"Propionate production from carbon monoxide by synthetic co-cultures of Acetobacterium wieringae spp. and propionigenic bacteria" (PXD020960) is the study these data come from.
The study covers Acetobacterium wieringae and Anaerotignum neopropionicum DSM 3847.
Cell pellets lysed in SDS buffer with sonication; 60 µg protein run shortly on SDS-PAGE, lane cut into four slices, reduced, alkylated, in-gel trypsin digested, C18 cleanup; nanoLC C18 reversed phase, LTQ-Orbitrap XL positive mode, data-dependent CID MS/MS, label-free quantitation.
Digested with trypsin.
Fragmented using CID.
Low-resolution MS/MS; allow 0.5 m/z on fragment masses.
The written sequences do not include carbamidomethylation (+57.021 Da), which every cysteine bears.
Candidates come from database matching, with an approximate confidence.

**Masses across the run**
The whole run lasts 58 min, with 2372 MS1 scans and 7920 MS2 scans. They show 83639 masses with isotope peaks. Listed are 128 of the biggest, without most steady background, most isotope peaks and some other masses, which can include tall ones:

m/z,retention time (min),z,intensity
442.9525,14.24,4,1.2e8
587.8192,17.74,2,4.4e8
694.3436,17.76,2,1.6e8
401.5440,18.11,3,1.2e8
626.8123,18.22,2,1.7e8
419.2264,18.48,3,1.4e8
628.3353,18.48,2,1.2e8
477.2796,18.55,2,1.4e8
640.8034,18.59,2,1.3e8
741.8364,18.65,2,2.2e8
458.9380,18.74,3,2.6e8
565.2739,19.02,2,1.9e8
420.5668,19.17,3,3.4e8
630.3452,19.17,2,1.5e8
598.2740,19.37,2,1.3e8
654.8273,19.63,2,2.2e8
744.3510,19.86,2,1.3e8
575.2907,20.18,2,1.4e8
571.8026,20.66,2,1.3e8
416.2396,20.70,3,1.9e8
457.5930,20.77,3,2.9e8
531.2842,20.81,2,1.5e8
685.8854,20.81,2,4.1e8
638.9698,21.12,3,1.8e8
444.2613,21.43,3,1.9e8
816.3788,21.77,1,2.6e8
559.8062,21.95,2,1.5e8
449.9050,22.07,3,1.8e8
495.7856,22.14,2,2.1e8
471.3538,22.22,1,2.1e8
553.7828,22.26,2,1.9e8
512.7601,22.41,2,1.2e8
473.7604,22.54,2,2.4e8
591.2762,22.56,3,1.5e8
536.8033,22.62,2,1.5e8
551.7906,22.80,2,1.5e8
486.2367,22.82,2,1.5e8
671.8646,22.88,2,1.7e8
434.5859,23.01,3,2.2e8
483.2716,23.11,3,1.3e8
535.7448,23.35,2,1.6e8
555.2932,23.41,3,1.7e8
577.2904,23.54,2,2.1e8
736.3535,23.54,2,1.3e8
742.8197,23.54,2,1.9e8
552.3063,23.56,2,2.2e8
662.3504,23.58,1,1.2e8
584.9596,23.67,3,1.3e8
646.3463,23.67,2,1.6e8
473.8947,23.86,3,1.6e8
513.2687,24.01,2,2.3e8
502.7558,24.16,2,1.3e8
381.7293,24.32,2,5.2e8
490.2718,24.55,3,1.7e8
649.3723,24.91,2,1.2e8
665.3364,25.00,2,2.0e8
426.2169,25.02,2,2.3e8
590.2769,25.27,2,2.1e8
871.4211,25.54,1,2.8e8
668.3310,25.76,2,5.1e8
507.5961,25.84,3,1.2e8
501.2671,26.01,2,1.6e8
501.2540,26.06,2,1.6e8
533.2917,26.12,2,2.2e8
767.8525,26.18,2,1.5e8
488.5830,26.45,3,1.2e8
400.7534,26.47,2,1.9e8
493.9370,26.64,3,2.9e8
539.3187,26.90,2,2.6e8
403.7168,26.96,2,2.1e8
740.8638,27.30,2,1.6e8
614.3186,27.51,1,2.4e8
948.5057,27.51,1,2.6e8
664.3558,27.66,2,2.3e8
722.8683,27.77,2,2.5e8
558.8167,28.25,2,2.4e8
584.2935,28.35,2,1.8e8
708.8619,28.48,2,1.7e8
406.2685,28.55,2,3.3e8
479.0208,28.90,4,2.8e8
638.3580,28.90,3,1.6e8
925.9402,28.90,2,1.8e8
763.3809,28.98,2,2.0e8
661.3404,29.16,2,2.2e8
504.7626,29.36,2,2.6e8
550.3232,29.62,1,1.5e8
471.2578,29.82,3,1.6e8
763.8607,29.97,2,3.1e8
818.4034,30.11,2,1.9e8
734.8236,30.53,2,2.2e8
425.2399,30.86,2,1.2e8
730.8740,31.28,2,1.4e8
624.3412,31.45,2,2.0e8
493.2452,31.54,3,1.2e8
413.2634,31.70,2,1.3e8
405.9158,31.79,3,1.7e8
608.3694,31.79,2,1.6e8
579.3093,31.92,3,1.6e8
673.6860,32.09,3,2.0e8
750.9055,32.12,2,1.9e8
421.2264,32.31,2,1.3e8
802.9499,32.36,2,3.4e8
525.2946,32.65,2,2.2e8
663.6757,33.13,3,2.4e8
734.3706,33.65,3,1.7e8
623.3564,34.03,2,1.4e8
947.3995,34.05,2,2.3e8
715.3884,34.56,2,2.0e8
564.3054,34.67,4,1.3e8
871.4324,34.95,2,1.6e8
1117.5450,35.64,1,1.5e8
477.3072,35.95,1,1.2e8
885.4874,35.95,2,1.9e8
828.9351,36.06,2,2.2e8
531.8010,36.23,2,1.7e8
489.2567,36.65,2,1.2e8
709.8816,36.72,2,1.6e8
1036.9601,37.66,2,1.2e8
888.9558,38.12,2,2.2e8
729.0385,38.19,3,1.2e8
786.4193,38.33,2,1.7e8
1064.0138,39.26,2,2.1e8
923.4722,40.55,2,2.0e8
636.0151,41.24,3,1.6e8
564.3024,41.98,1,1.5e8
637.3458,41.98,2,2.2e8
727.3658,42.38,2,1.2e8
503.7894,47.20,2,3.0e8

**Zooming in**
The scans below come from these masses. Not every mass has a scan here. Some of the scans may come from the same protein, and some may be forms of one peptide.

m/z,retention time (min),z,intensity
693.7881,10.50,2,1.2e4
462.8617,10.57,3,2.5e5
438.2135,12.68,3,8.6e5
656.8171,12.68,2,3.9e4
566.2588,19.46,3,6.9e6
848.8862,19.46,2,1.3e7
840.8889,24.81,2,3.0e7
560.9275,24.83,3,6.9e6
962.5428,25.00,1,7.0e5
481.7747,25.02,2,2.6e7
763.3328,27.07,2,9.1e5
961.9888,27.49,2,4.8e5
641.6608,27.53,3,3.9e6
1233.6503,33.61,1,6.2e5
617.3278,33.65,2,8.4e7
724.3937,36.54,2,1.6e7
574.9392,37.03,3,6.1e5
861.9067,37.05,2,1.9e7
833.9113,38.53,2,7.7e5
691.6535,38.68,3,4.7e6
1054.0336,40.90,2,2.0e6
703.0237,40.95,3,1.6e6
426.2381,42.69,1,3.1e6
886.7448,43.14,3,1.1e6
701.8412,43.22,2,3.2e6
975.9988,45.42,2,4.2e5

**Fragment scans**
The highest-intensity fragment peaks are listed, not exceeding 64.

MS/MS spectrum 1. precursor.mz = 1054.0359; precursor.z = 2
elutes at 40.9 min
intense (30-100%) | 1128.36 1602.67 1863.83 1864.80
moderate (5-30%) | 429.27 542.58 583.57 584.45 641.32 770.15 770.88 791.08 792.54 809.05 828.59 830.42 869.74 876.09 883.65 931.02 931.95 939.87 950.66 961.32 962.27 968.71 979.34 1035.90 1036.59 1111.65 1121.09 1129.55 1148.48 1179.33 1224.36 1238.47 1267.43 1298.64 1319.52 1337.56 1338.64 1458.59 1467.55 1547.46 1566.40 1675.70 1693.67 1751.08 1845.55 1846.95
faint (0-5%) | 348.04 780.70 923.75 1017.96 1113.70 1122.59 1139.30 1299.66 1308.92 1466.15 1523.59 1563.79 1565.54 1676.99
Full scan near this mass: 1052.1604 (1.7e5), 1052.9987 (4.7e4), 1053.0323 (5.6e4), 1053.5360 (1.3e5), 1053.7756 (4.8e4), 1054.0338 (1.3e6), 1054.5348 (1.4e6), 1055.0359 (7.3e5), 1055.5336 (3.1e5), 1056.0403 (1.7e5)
Likeliest peptide: LDIYGSCGLCVVEVQGIPK (99%)
Fragment matches: 641.32 = y6; 770.15 = y7; 791.08 = b7-H2O; 883.65 = y16 2+; 939.87 = y17 2+; 950.66 = y9-H2O; 961.32 = b9-H2O; 968.71 = y9; 979.34 = b9; 1128.36 = y10; 1129.55 = y10 iso1; 1139.30 = b10; 1238.47 = b11; 1298.64 = y12; 1299.66 = y12 iso1; 1319.52 = b12-H2O; 1337.56 = b12; 1338.64 = b12 iso1; 1458.59 = y13; 1547.46 = b14-H2O; 1565.54 = b14; 1602.67 = y15; 1675.70 = b15-H2O; 1693.67 = b15; 1846.95 = b17-NH3; 1863.83 = b17; 1864.80 = b17 iso1

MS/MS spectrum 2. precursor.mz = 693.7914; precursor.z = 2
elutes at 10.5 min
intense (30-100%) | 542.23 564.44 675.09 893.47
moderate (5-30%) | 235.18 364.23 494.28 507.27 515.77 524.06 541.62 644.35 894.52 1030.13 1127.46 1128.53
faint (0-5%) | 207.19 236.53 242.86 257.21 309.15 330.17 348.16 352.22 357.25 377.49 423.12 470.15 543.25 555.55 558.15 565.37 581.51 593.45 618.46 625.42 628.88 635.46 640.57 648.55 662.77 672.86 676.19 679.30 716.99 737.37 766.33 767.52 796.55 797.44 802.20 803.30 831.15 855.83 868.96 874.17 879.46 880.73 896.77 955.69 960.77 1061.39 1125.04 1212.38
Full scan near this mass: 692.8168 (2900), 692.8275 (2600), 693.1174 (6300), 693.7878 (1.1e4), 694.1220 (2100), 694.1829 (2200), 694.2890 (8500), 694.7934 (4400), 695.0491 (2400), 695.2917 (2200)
Likeliest peptide: VCPHPCETACR (99%)
Fragment matches: 357.25 = b3; 494.28 = b4; 507.27 = y4; 515.77 = y8 2+; 564.44 = y9 2+; 644.35 = y10 2+; 893.47 = y7; 894.52 = y7 iso1; 1127.46 = y9; 1128.53 = y9 iso1

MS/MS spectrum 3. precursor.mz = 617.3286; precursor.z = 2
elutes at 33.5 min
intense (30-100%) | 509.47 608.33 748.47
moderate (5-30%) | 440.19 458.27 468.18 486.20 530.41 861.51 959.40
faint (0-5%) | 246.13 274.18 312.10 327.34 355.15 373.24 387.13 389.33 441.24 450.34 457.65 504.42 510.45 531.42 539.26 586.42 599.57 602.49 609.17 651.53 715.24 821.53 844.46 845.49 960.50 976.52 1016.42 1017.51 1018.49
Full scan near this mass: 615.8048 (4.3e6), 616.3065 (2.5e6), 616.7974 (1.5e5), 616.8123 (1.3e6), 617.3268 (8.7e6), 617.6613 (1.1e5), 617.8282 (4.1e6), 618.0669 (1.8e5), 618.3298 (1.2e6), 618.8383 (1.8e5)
Likeliest peptide: VGTDIPFDTIR (99%)
Fragment matches: 355.15 = b4-H2O; 373.24 = b4; 389.33 = y3; 458.27 = a5; 468.18 = b5-H2O; 486.20 = b5; 608.33 = precursor-H2O 2+; 748.47 = y6; 845.49 = b8; 861.51 = y7; 976.52 = y8

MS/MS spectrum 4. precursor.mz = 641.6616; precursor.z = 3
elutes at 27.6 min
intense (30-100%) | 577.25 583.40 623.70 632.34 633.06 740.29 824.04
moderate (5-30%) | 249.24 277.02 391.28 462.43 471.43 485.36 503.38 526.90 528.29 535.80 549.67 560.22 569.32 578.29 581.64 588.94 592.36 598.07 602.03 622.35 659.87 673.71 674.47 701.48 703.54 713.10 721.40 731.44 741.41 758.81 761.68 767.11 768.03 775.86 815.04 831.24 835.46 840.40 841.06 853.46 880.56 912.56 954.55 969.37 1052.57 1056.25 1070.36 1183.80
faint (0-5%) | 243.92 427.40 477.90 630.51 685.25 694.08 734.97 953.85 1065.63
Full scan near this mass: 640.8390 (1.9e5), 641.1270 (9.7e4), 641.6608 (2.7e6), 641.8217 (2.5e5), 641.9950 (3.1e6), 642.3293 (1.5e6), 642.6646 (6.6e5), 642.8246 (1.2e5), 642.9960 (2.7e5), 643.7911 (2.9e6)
Likeliest peptide: YLIQSGHAVTIYDAM[+15.9949]PK (99%)
Fragment matches: 249.24 = a2; 277.02 = b2; 391.28 = y3; 462.43 = y4; 477.90 = y8 2+; 485.36 = b9 2+; 535.80 = b10 2+; 560.22 = y5-NH3; 577.25 = y5; 578.29 = y5 iso1; 583.40 = b11-H2O 2+; 592.36 = b11 2+; 622.35 = y11-H2O 2+; 659.87 = y12 2+; 673.71 = b12 2+; 703.54 = y13 2+; 731.44 = b13 2+; 740.29 = y6; 741.41 = y6 iso1; 767.11 = b14 2+; 815.04 = y15-H2O 2+; 824.04 = y15 2+; 835.46 = y7-H2O; 840.40 = b15 2+; 853.46 = y7; 954.55 = y8; 969.37 = b9; 1052.57 = b10-H2O; 1070.36 = b10; 1183.80 = b11

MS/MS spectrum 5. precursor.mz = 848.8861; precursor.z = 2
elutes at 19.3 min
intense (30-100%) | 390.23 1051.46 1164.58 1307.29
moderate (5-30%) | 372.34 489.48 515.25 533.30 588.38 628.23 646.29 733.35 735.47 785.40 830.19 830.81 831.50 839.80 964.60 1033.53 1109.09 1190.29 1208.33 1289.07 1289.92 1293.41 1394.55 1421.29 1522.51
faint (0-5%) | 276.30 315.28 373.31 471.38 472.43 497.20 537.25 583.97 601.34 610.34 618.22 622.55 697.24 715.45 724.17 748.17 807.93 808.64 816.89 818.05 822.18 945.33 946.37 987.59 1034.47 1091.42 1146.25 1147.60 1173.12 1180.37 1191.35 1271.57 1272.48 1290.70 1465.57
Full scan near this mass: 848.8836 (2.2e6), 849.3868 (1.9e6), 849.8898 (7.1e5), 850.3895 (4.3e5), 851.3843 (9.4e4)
Likeliest peptide: ACATEISDNM[+15.9949]VVNTR (99%)
Fragment matches: 276.30 = y2; 390.23 = y3; 471.38 = y4-H2O; 489.48 = y4; 515.25 = b5-H2O; 533.30 = b5; 588.38 = y5; 618.22 = a6; 628.23 = b6-H2O; 646.29 = b6; 715.45 = b7-H2O; 733.35 = b7; 735.47 = y6; 830.19 = b8-H2O; 831.50 = y7-H2O; 839.80 = precursor-H2O 2+; 945.33 = b9-NH3; 964.60 = y8; 1033.53 = y9-H2O; 1051.46 = y9; 1091.42 = b10-H2O; 1147.60 = y10-NH3; 1164.58 = y10; 1190.29 = b11-H2O; 1208.33 = b11; 1293.41 = y11; 1307.29 = b12; 1394.55 = y12; 1465.57 = y13; 1522.51 = b14

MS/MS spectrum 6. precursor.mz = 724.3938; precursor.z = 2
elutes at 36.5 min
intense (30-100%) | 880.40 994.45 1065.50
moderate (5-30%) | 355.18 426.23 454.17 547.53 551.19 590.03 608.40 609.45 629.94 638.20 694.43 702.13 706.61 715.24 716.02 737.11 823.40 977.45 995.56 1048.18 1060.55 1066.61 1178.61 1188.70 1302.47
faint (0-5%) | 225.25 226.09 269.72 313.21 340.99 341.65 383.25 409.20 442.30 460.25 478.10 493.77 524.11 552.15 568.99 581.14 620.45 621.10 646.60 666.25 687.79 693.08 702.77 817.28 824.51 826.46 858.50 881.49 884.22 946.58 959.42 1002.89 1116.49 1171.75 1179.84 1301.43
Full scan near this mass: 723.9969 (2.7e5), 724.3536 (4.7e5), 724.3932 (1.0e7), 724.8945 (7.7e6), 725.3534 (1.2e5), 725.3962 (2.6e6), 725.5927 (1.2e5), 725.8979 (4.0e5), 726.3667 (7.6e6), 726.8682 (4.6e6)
Likeliest peptide: VGLIANGEFSEALK (99%)
Fragment matches: 313.21 = y3-H2O; 355.18 = a4; 383.25 = b4; 426.23 = a5; 442.30 = y4-H2O; 454.17 = b5; 460.25 = y4; 551.19 = b6-NH3; 552.15 = b6-NH3 iso1; 590.03 = y11 2+; 608.40 = b7-NH3; 694.43 = y6; 715.24 = precursor-H2O 2+; 823.40 = y7; 824.51 = y7 iso1; 880.40 = y8; 881.49 = y8 iso1; 977.45 = y9-NH3; 994.45 = y9; 995.56 = y9 iso1; 1065.50 = y10; 1066.61 = y10 iso1; 1178.61 = y11; 1188.70 = b12

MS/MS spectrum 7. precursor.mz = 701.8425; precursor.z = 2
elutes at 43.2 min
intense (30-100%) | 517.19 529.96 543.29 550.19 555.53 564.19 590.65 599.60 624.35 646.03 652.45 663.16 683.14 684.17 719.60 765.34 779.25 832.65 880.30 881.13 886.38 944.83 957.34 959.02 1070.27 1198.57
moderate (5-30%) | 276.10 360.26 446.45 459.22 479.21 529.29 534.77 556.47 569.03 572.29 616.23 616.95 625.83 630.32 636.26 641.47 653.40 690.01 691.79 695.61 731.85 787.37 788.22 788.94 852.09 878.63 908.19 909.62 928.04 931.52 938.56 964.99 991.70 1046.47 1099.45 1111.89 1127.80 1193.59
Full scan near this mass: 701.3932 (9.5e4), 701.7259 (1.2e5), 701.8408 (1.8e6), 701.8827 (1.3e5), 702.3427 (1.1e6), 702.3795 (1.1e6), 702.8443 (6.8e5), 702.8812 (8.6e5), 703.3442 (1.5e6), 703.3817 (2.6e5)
Likeliest peptide: NSHDAVYVALGAW (99%)
Fragment matches: 276.10 = y2; 517.19 = y5; 616.23 = y6; 624.35 = b6; 779.25 = y7; 787.37 = b7; 788.22 = b7 iso1; 878.63 = y8; 886.38 = b8; 957.34 = b9; 1046.47 = y10-H2O; 1070.27 = b10; 1198.57 = b12

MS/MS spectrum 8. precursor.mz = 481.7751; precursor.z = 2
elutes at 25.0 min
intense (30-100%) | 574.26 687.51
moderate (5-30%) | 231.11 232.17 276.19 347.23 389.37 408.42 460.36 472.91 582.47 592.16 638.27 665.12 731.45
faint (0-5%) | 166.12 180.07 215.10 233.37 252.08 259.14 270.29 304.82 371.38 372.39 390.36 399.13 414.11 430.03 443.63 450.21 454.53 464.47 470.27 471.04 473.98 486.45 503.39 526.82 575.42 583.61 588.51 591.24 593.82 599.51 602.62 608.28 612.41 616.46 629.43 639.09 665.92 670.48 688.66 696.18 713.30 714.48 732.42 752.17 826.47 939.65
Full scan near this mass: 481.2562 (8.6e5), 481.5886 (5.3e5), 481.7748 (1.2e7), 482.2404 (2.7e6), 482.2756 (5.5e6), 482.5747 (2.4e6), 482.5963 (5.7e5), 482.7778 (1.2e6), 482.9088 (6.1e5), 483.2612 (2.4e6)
Likeliest peptide: FKLNIDGR (99%)
Fragment matches: 231.11 = y4 2+; 232.17 = y2; 276.19 = b2; 347.23 = y3; 371.38 = b3-H2O; 389.37 = b3; 390.36 = b3 iso1; 408.42 = y7 2+; 460.36 = y4; 472.91 = precursor-H2O 2+; 503.39 = b4; 574.26 = y5; 575.42 = y5 iso1; 616.46 = b5; 687.51 = y6; 688.66 = y6 iso1; 714.48 = b6-NH3; 731.45 = b6; 732.42 = b6 iso1

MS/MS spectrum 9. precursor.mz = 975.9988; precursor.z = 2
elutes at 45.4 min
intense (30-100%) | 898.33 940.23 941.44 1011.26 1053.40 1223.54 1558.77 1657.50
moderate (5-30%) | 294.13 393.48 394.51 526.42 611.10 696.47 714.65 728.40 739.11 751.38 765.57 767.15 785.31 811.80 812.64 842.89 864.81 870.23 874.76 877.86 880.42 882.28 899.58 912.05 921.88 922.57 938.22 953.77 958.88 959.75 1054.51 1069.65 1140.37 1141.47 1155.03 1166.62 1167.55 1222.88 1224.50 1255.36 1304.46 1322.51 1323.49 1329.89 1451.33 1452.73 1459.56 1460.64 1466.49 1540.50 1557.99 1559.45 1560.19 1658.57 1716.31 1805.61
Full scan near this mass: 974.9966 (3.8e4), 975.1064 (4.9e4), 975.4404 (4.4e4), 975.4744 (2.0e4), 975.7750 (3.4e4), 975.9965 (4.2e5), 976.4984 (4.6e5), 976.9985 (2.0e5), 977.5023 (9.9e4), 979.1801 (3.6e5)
Likeliest peptide: GVVDEEVGLIEDM[+15.9949]GVVFK (90%)
Fragment matches: 294.13 = y2; 611.10 = b6-H2O; 696.47 = y6; 728.40 = b7; 767.15 = b8-H2O; 785.31 = b8; 880.42 = b9-H2O; 898.33 = b9; 938.22 = y17-H2O 2+; 940.23 = y8; 1011.26 = b10; 1053.40 = y9; 1054.51 = y9 iso1; 1140.37 = b11; 1141.47 = b11 iso1; 1166.62 = y10; 1167.55 = y10 iso1; 1223.54 = y11; 1224.50 = y11 iso1; 1255.36 = b12; 1304.46 = y12-H2O; 1322.51 = y12; 1323.49 = y12 iso1; 1459.56 = b14; 1460.64 = b14 iso1; 1540.50 = b15-H2O; 1558.77 = b15; 1657.50 = b16; 1658.57 = b16 iso1

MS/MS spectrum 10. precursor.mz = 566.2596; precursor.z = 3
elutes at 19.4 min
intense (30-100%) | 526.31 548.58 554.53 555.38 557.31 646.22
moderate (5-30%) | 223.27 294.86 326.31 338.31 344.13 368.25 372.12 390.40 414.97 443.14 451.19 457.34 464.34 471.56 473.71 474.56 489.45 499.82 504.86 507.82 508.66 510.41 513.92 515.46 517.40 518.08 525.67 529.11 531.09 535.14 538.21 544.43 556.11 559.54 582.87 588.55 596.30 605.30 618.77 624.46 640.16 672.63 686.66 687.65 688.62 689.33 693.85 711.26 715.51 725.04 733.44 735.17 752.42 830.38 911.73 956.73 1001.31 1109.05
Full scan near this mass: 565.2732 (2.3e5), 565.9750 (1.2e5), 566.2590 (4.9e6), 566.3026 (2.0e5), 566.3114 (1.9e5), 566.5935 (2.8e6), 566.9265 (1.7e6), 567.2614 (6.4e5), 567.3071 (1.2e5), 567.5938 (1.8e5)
Same neutral mass as scan 5, at another charge and at about the same time. Shared peaks include that scan's b6, y3, y4 and y5.
Likeliest peptide: ACATEISDNM[+15.9949]VVNTR (99%)
Fragment matches: 294.86 = y5 2+; 390.40 = y3; 489.45 = y4; 515.46 = b5-H2O; 526.31 = y9 2+; 582.87 = y10 2+; 588.55 = y5; 646.22 = b6; 733.44 = b7 or y13 2+

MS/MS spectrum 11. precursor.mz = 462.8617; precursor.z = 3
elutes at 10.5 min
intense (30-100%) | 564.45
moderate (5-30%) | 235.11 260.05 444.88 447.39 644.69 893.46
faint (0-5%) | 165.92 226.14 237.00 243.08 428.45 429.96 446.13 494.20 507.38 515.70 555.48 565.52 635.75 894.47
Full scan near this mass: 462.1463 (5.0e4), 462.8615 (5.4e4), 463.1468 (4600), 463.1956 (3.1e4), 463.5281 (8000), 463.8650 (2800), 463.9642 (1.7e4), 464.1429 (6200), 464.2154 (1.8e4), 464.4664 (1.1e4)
Same neutral mass as scan 2, at another charge and at about the same time. Shared peaks include that scan's b4, y7, y8 2+, y9 2+ and y10 2+.
Likeliest peptide: VCPHPCETACR (99%)
Fragment matches: 243.08 = b2-NH3; 260.05 = b2; 447.39 = y7 2+; 494.20 = b4; 515.70 = y8 2+; 564.45 = y9 2+; 644.69 = y10 2+; 893.46 = y7; 894.47 = y7 iso1

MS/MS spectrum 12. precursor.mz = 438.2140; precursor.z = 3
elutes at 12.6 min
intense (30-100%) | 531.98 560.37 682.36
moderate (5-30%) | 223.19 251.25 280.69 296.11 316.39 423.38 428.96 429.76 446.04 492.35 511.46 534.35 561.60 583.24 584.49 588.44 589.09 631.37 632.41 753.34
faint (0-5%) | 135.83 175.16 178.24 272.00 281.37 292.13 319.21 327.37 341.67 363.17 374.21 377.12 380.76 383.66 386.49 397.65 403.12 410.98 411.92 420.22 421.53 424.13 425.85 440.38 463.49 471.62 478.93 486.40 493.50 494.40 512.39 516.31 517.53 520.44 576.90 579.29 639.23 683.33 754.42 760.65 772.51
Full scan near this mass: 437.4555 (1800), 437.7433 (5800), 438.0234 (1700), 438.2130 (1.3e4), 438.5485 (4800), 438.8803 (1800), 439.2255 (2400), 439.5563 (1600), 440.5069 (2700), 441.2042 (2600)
Likeliest peptide: HIGDCVAPCKR (99%)
Fragment matches: 175.16 = y1; 223.19 = a2; 251.25 = b2; 280.69 = y4 2+; 316.39 = y5 2+; 341.67 = b6 2+; 423.38 = b4; 425.85 = b8 2+; 531.98 = y9 2+; 560.37 = y4; 583.24 = b5; 588.44 = y10 2+; 631.37 = y5; 632.41 = y5 iso1; 682.36 = b6; 683.33 = b6 iso1; 753.34 = b7; 754.42 = b7 iso1

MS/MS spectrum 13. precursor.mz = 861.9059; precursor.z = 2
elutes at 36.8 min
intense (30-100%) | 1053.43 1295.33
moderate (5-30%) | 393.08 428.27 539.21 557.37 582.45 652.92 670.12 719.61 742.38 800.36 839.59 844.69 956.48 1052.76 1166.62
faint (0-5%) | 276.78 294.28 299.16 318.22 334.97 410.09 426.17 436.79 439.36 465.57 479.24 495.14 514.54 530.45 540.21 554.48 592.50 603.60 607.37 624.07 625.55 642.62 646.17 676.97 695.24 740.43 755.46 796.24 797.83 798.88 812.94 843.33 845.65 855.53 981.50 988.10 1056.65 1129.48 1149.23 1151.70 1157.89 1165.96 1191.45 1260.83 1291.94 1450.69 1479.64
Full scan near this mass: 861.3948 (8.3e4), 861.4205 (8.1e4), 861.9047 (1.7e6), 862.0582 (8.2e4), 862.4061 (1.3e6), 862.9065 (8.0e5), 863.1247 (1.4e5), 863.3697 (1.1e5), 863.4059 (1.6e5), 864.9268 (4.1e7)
Likeliest peptide: ENAIEIPTLCYDER (99%)
Fragment matches: 428.27 = b4; 539.21 = b5-H2O; 557.37 = b5; 582.45 = y4; 670.12 = b6; 740.43 = y12 2+; 742.38 = y5; 855.53 = y6; 956.48 = y7; 981.50 = b9; 1053.43 = y8; 1166.62 = y9; 1295.33 = y10; 1479.64 = y12

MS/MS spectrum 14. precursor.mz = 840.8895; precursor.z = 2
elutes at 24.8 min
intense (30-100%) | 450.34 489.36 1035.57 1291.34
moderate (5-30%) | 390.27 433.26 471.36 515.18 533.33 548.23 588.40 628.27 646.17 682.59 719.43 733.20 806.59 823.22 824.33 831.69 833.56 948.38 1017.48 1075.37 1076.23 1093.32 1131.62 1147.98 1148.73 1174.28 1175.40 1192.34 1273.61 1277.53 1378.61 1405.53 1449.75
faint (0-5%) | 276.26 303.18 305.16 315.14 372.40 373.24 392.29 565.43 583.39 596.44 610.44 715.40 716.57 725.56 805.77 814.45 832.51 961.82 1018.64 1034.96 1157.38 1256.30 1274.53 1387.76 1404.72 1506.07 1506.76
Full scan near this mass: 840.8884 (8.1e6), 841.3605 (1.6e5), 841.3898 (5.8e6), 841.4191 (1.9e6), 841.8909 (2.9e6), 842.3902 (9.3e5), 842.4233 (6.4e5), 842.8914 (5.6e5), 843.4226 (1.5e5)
Against scan 10, this peptide measures about 15.99 Da lighter. Shared peaks include that scan's b6, y3, y4 and y5.
Likeliest peptide: ACATEISDNMVVNTR (99%)
Fragment matches: 276.26 = y2; 303.18 = b3; 390.27 = y3; 489.36 = y4; 515.18 = b5-H2O; 533.33 = b5; 588.40 = y5; 628.27 = b6-H2O; 646.17 = b6; 715.40 = b7-H2O; 719.43 = y6; 733.20 = b7; 831.69 = precursor-H2O 2+; 948.38 = y8; 1017.48 = y9-H2O; 1018.64 = y9-H2O iso1; 1035.57 = y9; 1075.37 = b10-H2O; 1076.23 = b10-NH3; 1093.32 = b10; 1131.62 = y10-NH3; 1148.73 = y10; 1174.28 = b11-H2O; 1192.34 = b11; 1273.61 = b12-H2O; 1277.53 = y11; 1291.34 = b12; 1378.61 = y12; 1405.53 = b13; 1449.75 = y13; 1506.76 = b14

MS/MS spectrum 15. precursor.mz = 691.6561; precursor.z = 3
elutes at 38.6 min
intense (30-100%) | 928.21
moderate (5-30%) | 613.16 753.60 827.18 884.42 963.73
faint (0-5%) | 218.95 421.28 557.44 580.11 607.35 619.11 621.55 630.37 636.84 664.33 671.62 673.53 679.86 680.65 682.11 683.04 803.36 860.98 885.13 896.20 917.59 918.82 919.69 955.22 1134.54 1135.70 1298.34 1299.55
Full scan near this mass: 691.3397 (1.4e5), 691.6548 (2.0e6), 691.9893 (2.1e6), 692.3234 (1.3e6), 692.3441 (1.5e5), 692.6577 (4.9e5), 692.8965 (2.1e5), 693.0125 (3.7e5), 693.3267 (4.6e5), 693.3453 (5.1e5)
Likeliest peptide: FASDFDMTHAM[+15.9949]FVPEIAK (95%); or FASDFDM[+15.9949]THAMFVPEIAK (5%)
Fragment matches for the leading candidate: 218.95 = b2; 557.44 = y5; 613.16 = y16-H2O 3+; 630.37 = y11 2+; 753.60 = y13 2+; 803.36 = y7; 827.18 = y14 2+; 884.42 = y15 2+; 918.82 = y16-H2O 2+; 928.21 = y16 2+ or b16 2+; 963.73 = y17 2+ or b17 2+

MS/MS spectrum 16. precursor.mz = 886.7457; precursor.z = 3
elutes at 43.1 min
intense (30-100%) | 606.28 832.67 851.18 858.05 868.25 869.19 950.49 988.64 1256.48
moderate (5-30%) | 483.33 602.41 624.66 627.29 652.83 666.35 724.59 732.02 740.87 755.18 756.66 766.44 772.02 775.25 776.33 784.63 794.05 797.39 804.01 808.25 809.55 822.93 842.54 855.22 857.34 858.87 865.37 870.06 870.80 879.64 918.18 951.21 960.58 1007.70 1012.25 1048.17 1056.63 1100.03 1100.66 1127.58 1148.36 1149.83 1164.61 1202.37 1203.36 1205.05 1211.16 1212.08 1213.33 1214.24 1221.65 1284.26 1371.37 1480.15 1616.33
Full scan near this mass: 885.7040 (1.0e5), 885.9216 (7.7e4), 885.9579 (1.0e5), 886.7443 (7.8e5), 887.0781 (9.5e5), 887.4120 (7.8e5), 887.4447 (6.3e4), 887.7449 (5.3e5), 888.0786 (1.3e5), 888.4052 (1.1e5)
Likeliest peptide: ACPGTTDCQGYVGLIANGEFSEALK (60%); or something unlisted (40%)
Fragment matches: 606.28 = b11 2+; 724.59 = y14 2+; 732.02 = b14-H2O 2+; 740.87 = b14 2+; 832.67 = b16 2+; 1056.63 = b20 2+; 1100.03 = b21 2+; 1164.61 = b22 2+; 1214.24 = y23 2+; 1256.48 = b24 2+

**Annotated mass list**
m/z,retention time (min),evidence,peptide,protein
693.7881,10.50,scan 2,VCPHPCETACR,Molybdopterin-dependent oxidoreductase (A0A5D0WW32)
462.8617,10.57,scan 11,VCPHPCETACR,Molybdopterin-dependent oxidoreductase (A0A5D0WW32)
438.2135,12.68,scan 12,HIGDCVAPCKR,Molybdopterin-dependent oxidoreductase (A0A5D0WW32)
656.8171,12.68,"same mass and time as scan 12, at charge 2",HIGDCVAPCKR,Molybdopterin-dependent oxidoreductase (A0A5D0WW32)
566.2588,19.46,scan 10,ACATEISDNM[+15.9949]VVNTR,Molybdopterin-dependent oxidoreductase (A0A5D0WW32)
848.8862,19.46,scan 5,ACATEISDNM[+15.9949]VVNTR,Molybdopterin-dependent oxidoreductase (A0A5D0WW32)
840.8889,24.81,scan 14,ACATEISDNMVVNTR,Molybdopterin-dependent oxidoreductase (A0A5D0WW32)
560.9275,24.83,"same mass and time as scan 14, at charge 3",ACATEISDNMVVNTR,Molybdopterin-dependent oxidoreductase (A0A5D0WW32)
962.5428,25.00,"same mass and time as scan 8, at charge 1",FKLNIDGR,Molybdopterin-dependent oxidoreductase (A0A5D0WW32)
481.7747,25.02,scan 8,FKLNIDGR,Molybdopterin-dependent oxidoreductase (A0A5D0WW32)
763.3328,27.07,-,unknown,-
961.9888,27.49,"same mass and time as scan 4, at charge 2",YLIQSGHAVTIYDAM[+15.9949]PK,Molybdopterin-dependent oxidoreductase (A0A5D0WW32)
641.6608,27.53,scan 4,YLIQSGHAVTIYDAM[+15.9949]PK,Molybdopterin-dependent oxidoreductase (A0A5D0WW32)
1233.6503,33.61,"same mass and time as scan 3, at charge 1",VGTDIPFDTIR,Molybdopterin-dependent oxidoreductase (A0A5D0WW32)
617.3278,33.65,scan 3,VGTDIPFDTIR,Molybdopterin-dependent oxidoreductase (A0A5D0WW32)
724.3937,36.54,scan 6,VGLIANGEFSEALK,Molybdopterin-dependent oxidoreductase (A0A5D0WW32)
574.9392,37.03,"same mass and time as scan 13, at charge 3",ENAIEIPTLCYDER,Molybdopterin-dependent oxidoreductase (A0A5D0WW32)
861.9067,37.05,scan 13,ENAIEIPTLCYDER,Molybdopterin-dependent oxidoreductase (A0A5D0WW32)
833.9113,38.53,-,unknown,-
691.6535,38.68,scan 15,FASDFDMTHAM[+15.9949]FVPEIAK (site uncertain),Molybdopterin-dependent oxidoreductase (A0A5D0WW32)
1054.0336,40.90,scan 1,LDIYGSCGLCVVEVQGIPK,Molybdopterin-dependent oxidoreductase (A0A5D0WW32)
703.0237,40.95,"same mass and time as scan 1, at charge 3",LDIYGSCGLCVVEVQGIPK,Molybdopterin-dependent oxidoreductase (A0A5D0WW32)
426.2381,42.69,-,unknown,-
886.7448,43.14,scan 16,ACPGTTDCQGYVGLIANGEFSEALK (uncertain),"Molybdopterin-dependent oxidoreductase (A0A5D0WW32), if the peptide is right"
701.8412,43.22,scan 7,NSHDAVYVALGAW,Molybdopterin-dependent oxidoreductase (A0A5D0WW32)
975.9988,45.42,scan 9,GVVDEEVGLIEDM[+15.9949]GVVFK,Molybdopterin-dependent oxidoreductase (A0A5D0WW32)

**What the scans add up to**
- Scans 1, 2, 3, 4, 5, 6, 7, 8, 9, 10, 11, 12, 13, 14 and 15: 12 peptides of Molybdopterin-dependent oxidoreductase (FXB42_01835, A0A5D0WW32, Acetobacterium wieringae). These scans cover residues 4-11, 27-59, 63-77, 96-106, 118-131, 146-156, 172-189, 210-226, 243-260 and 265-288 of its 1171 residues. Scan 16 may belong here too.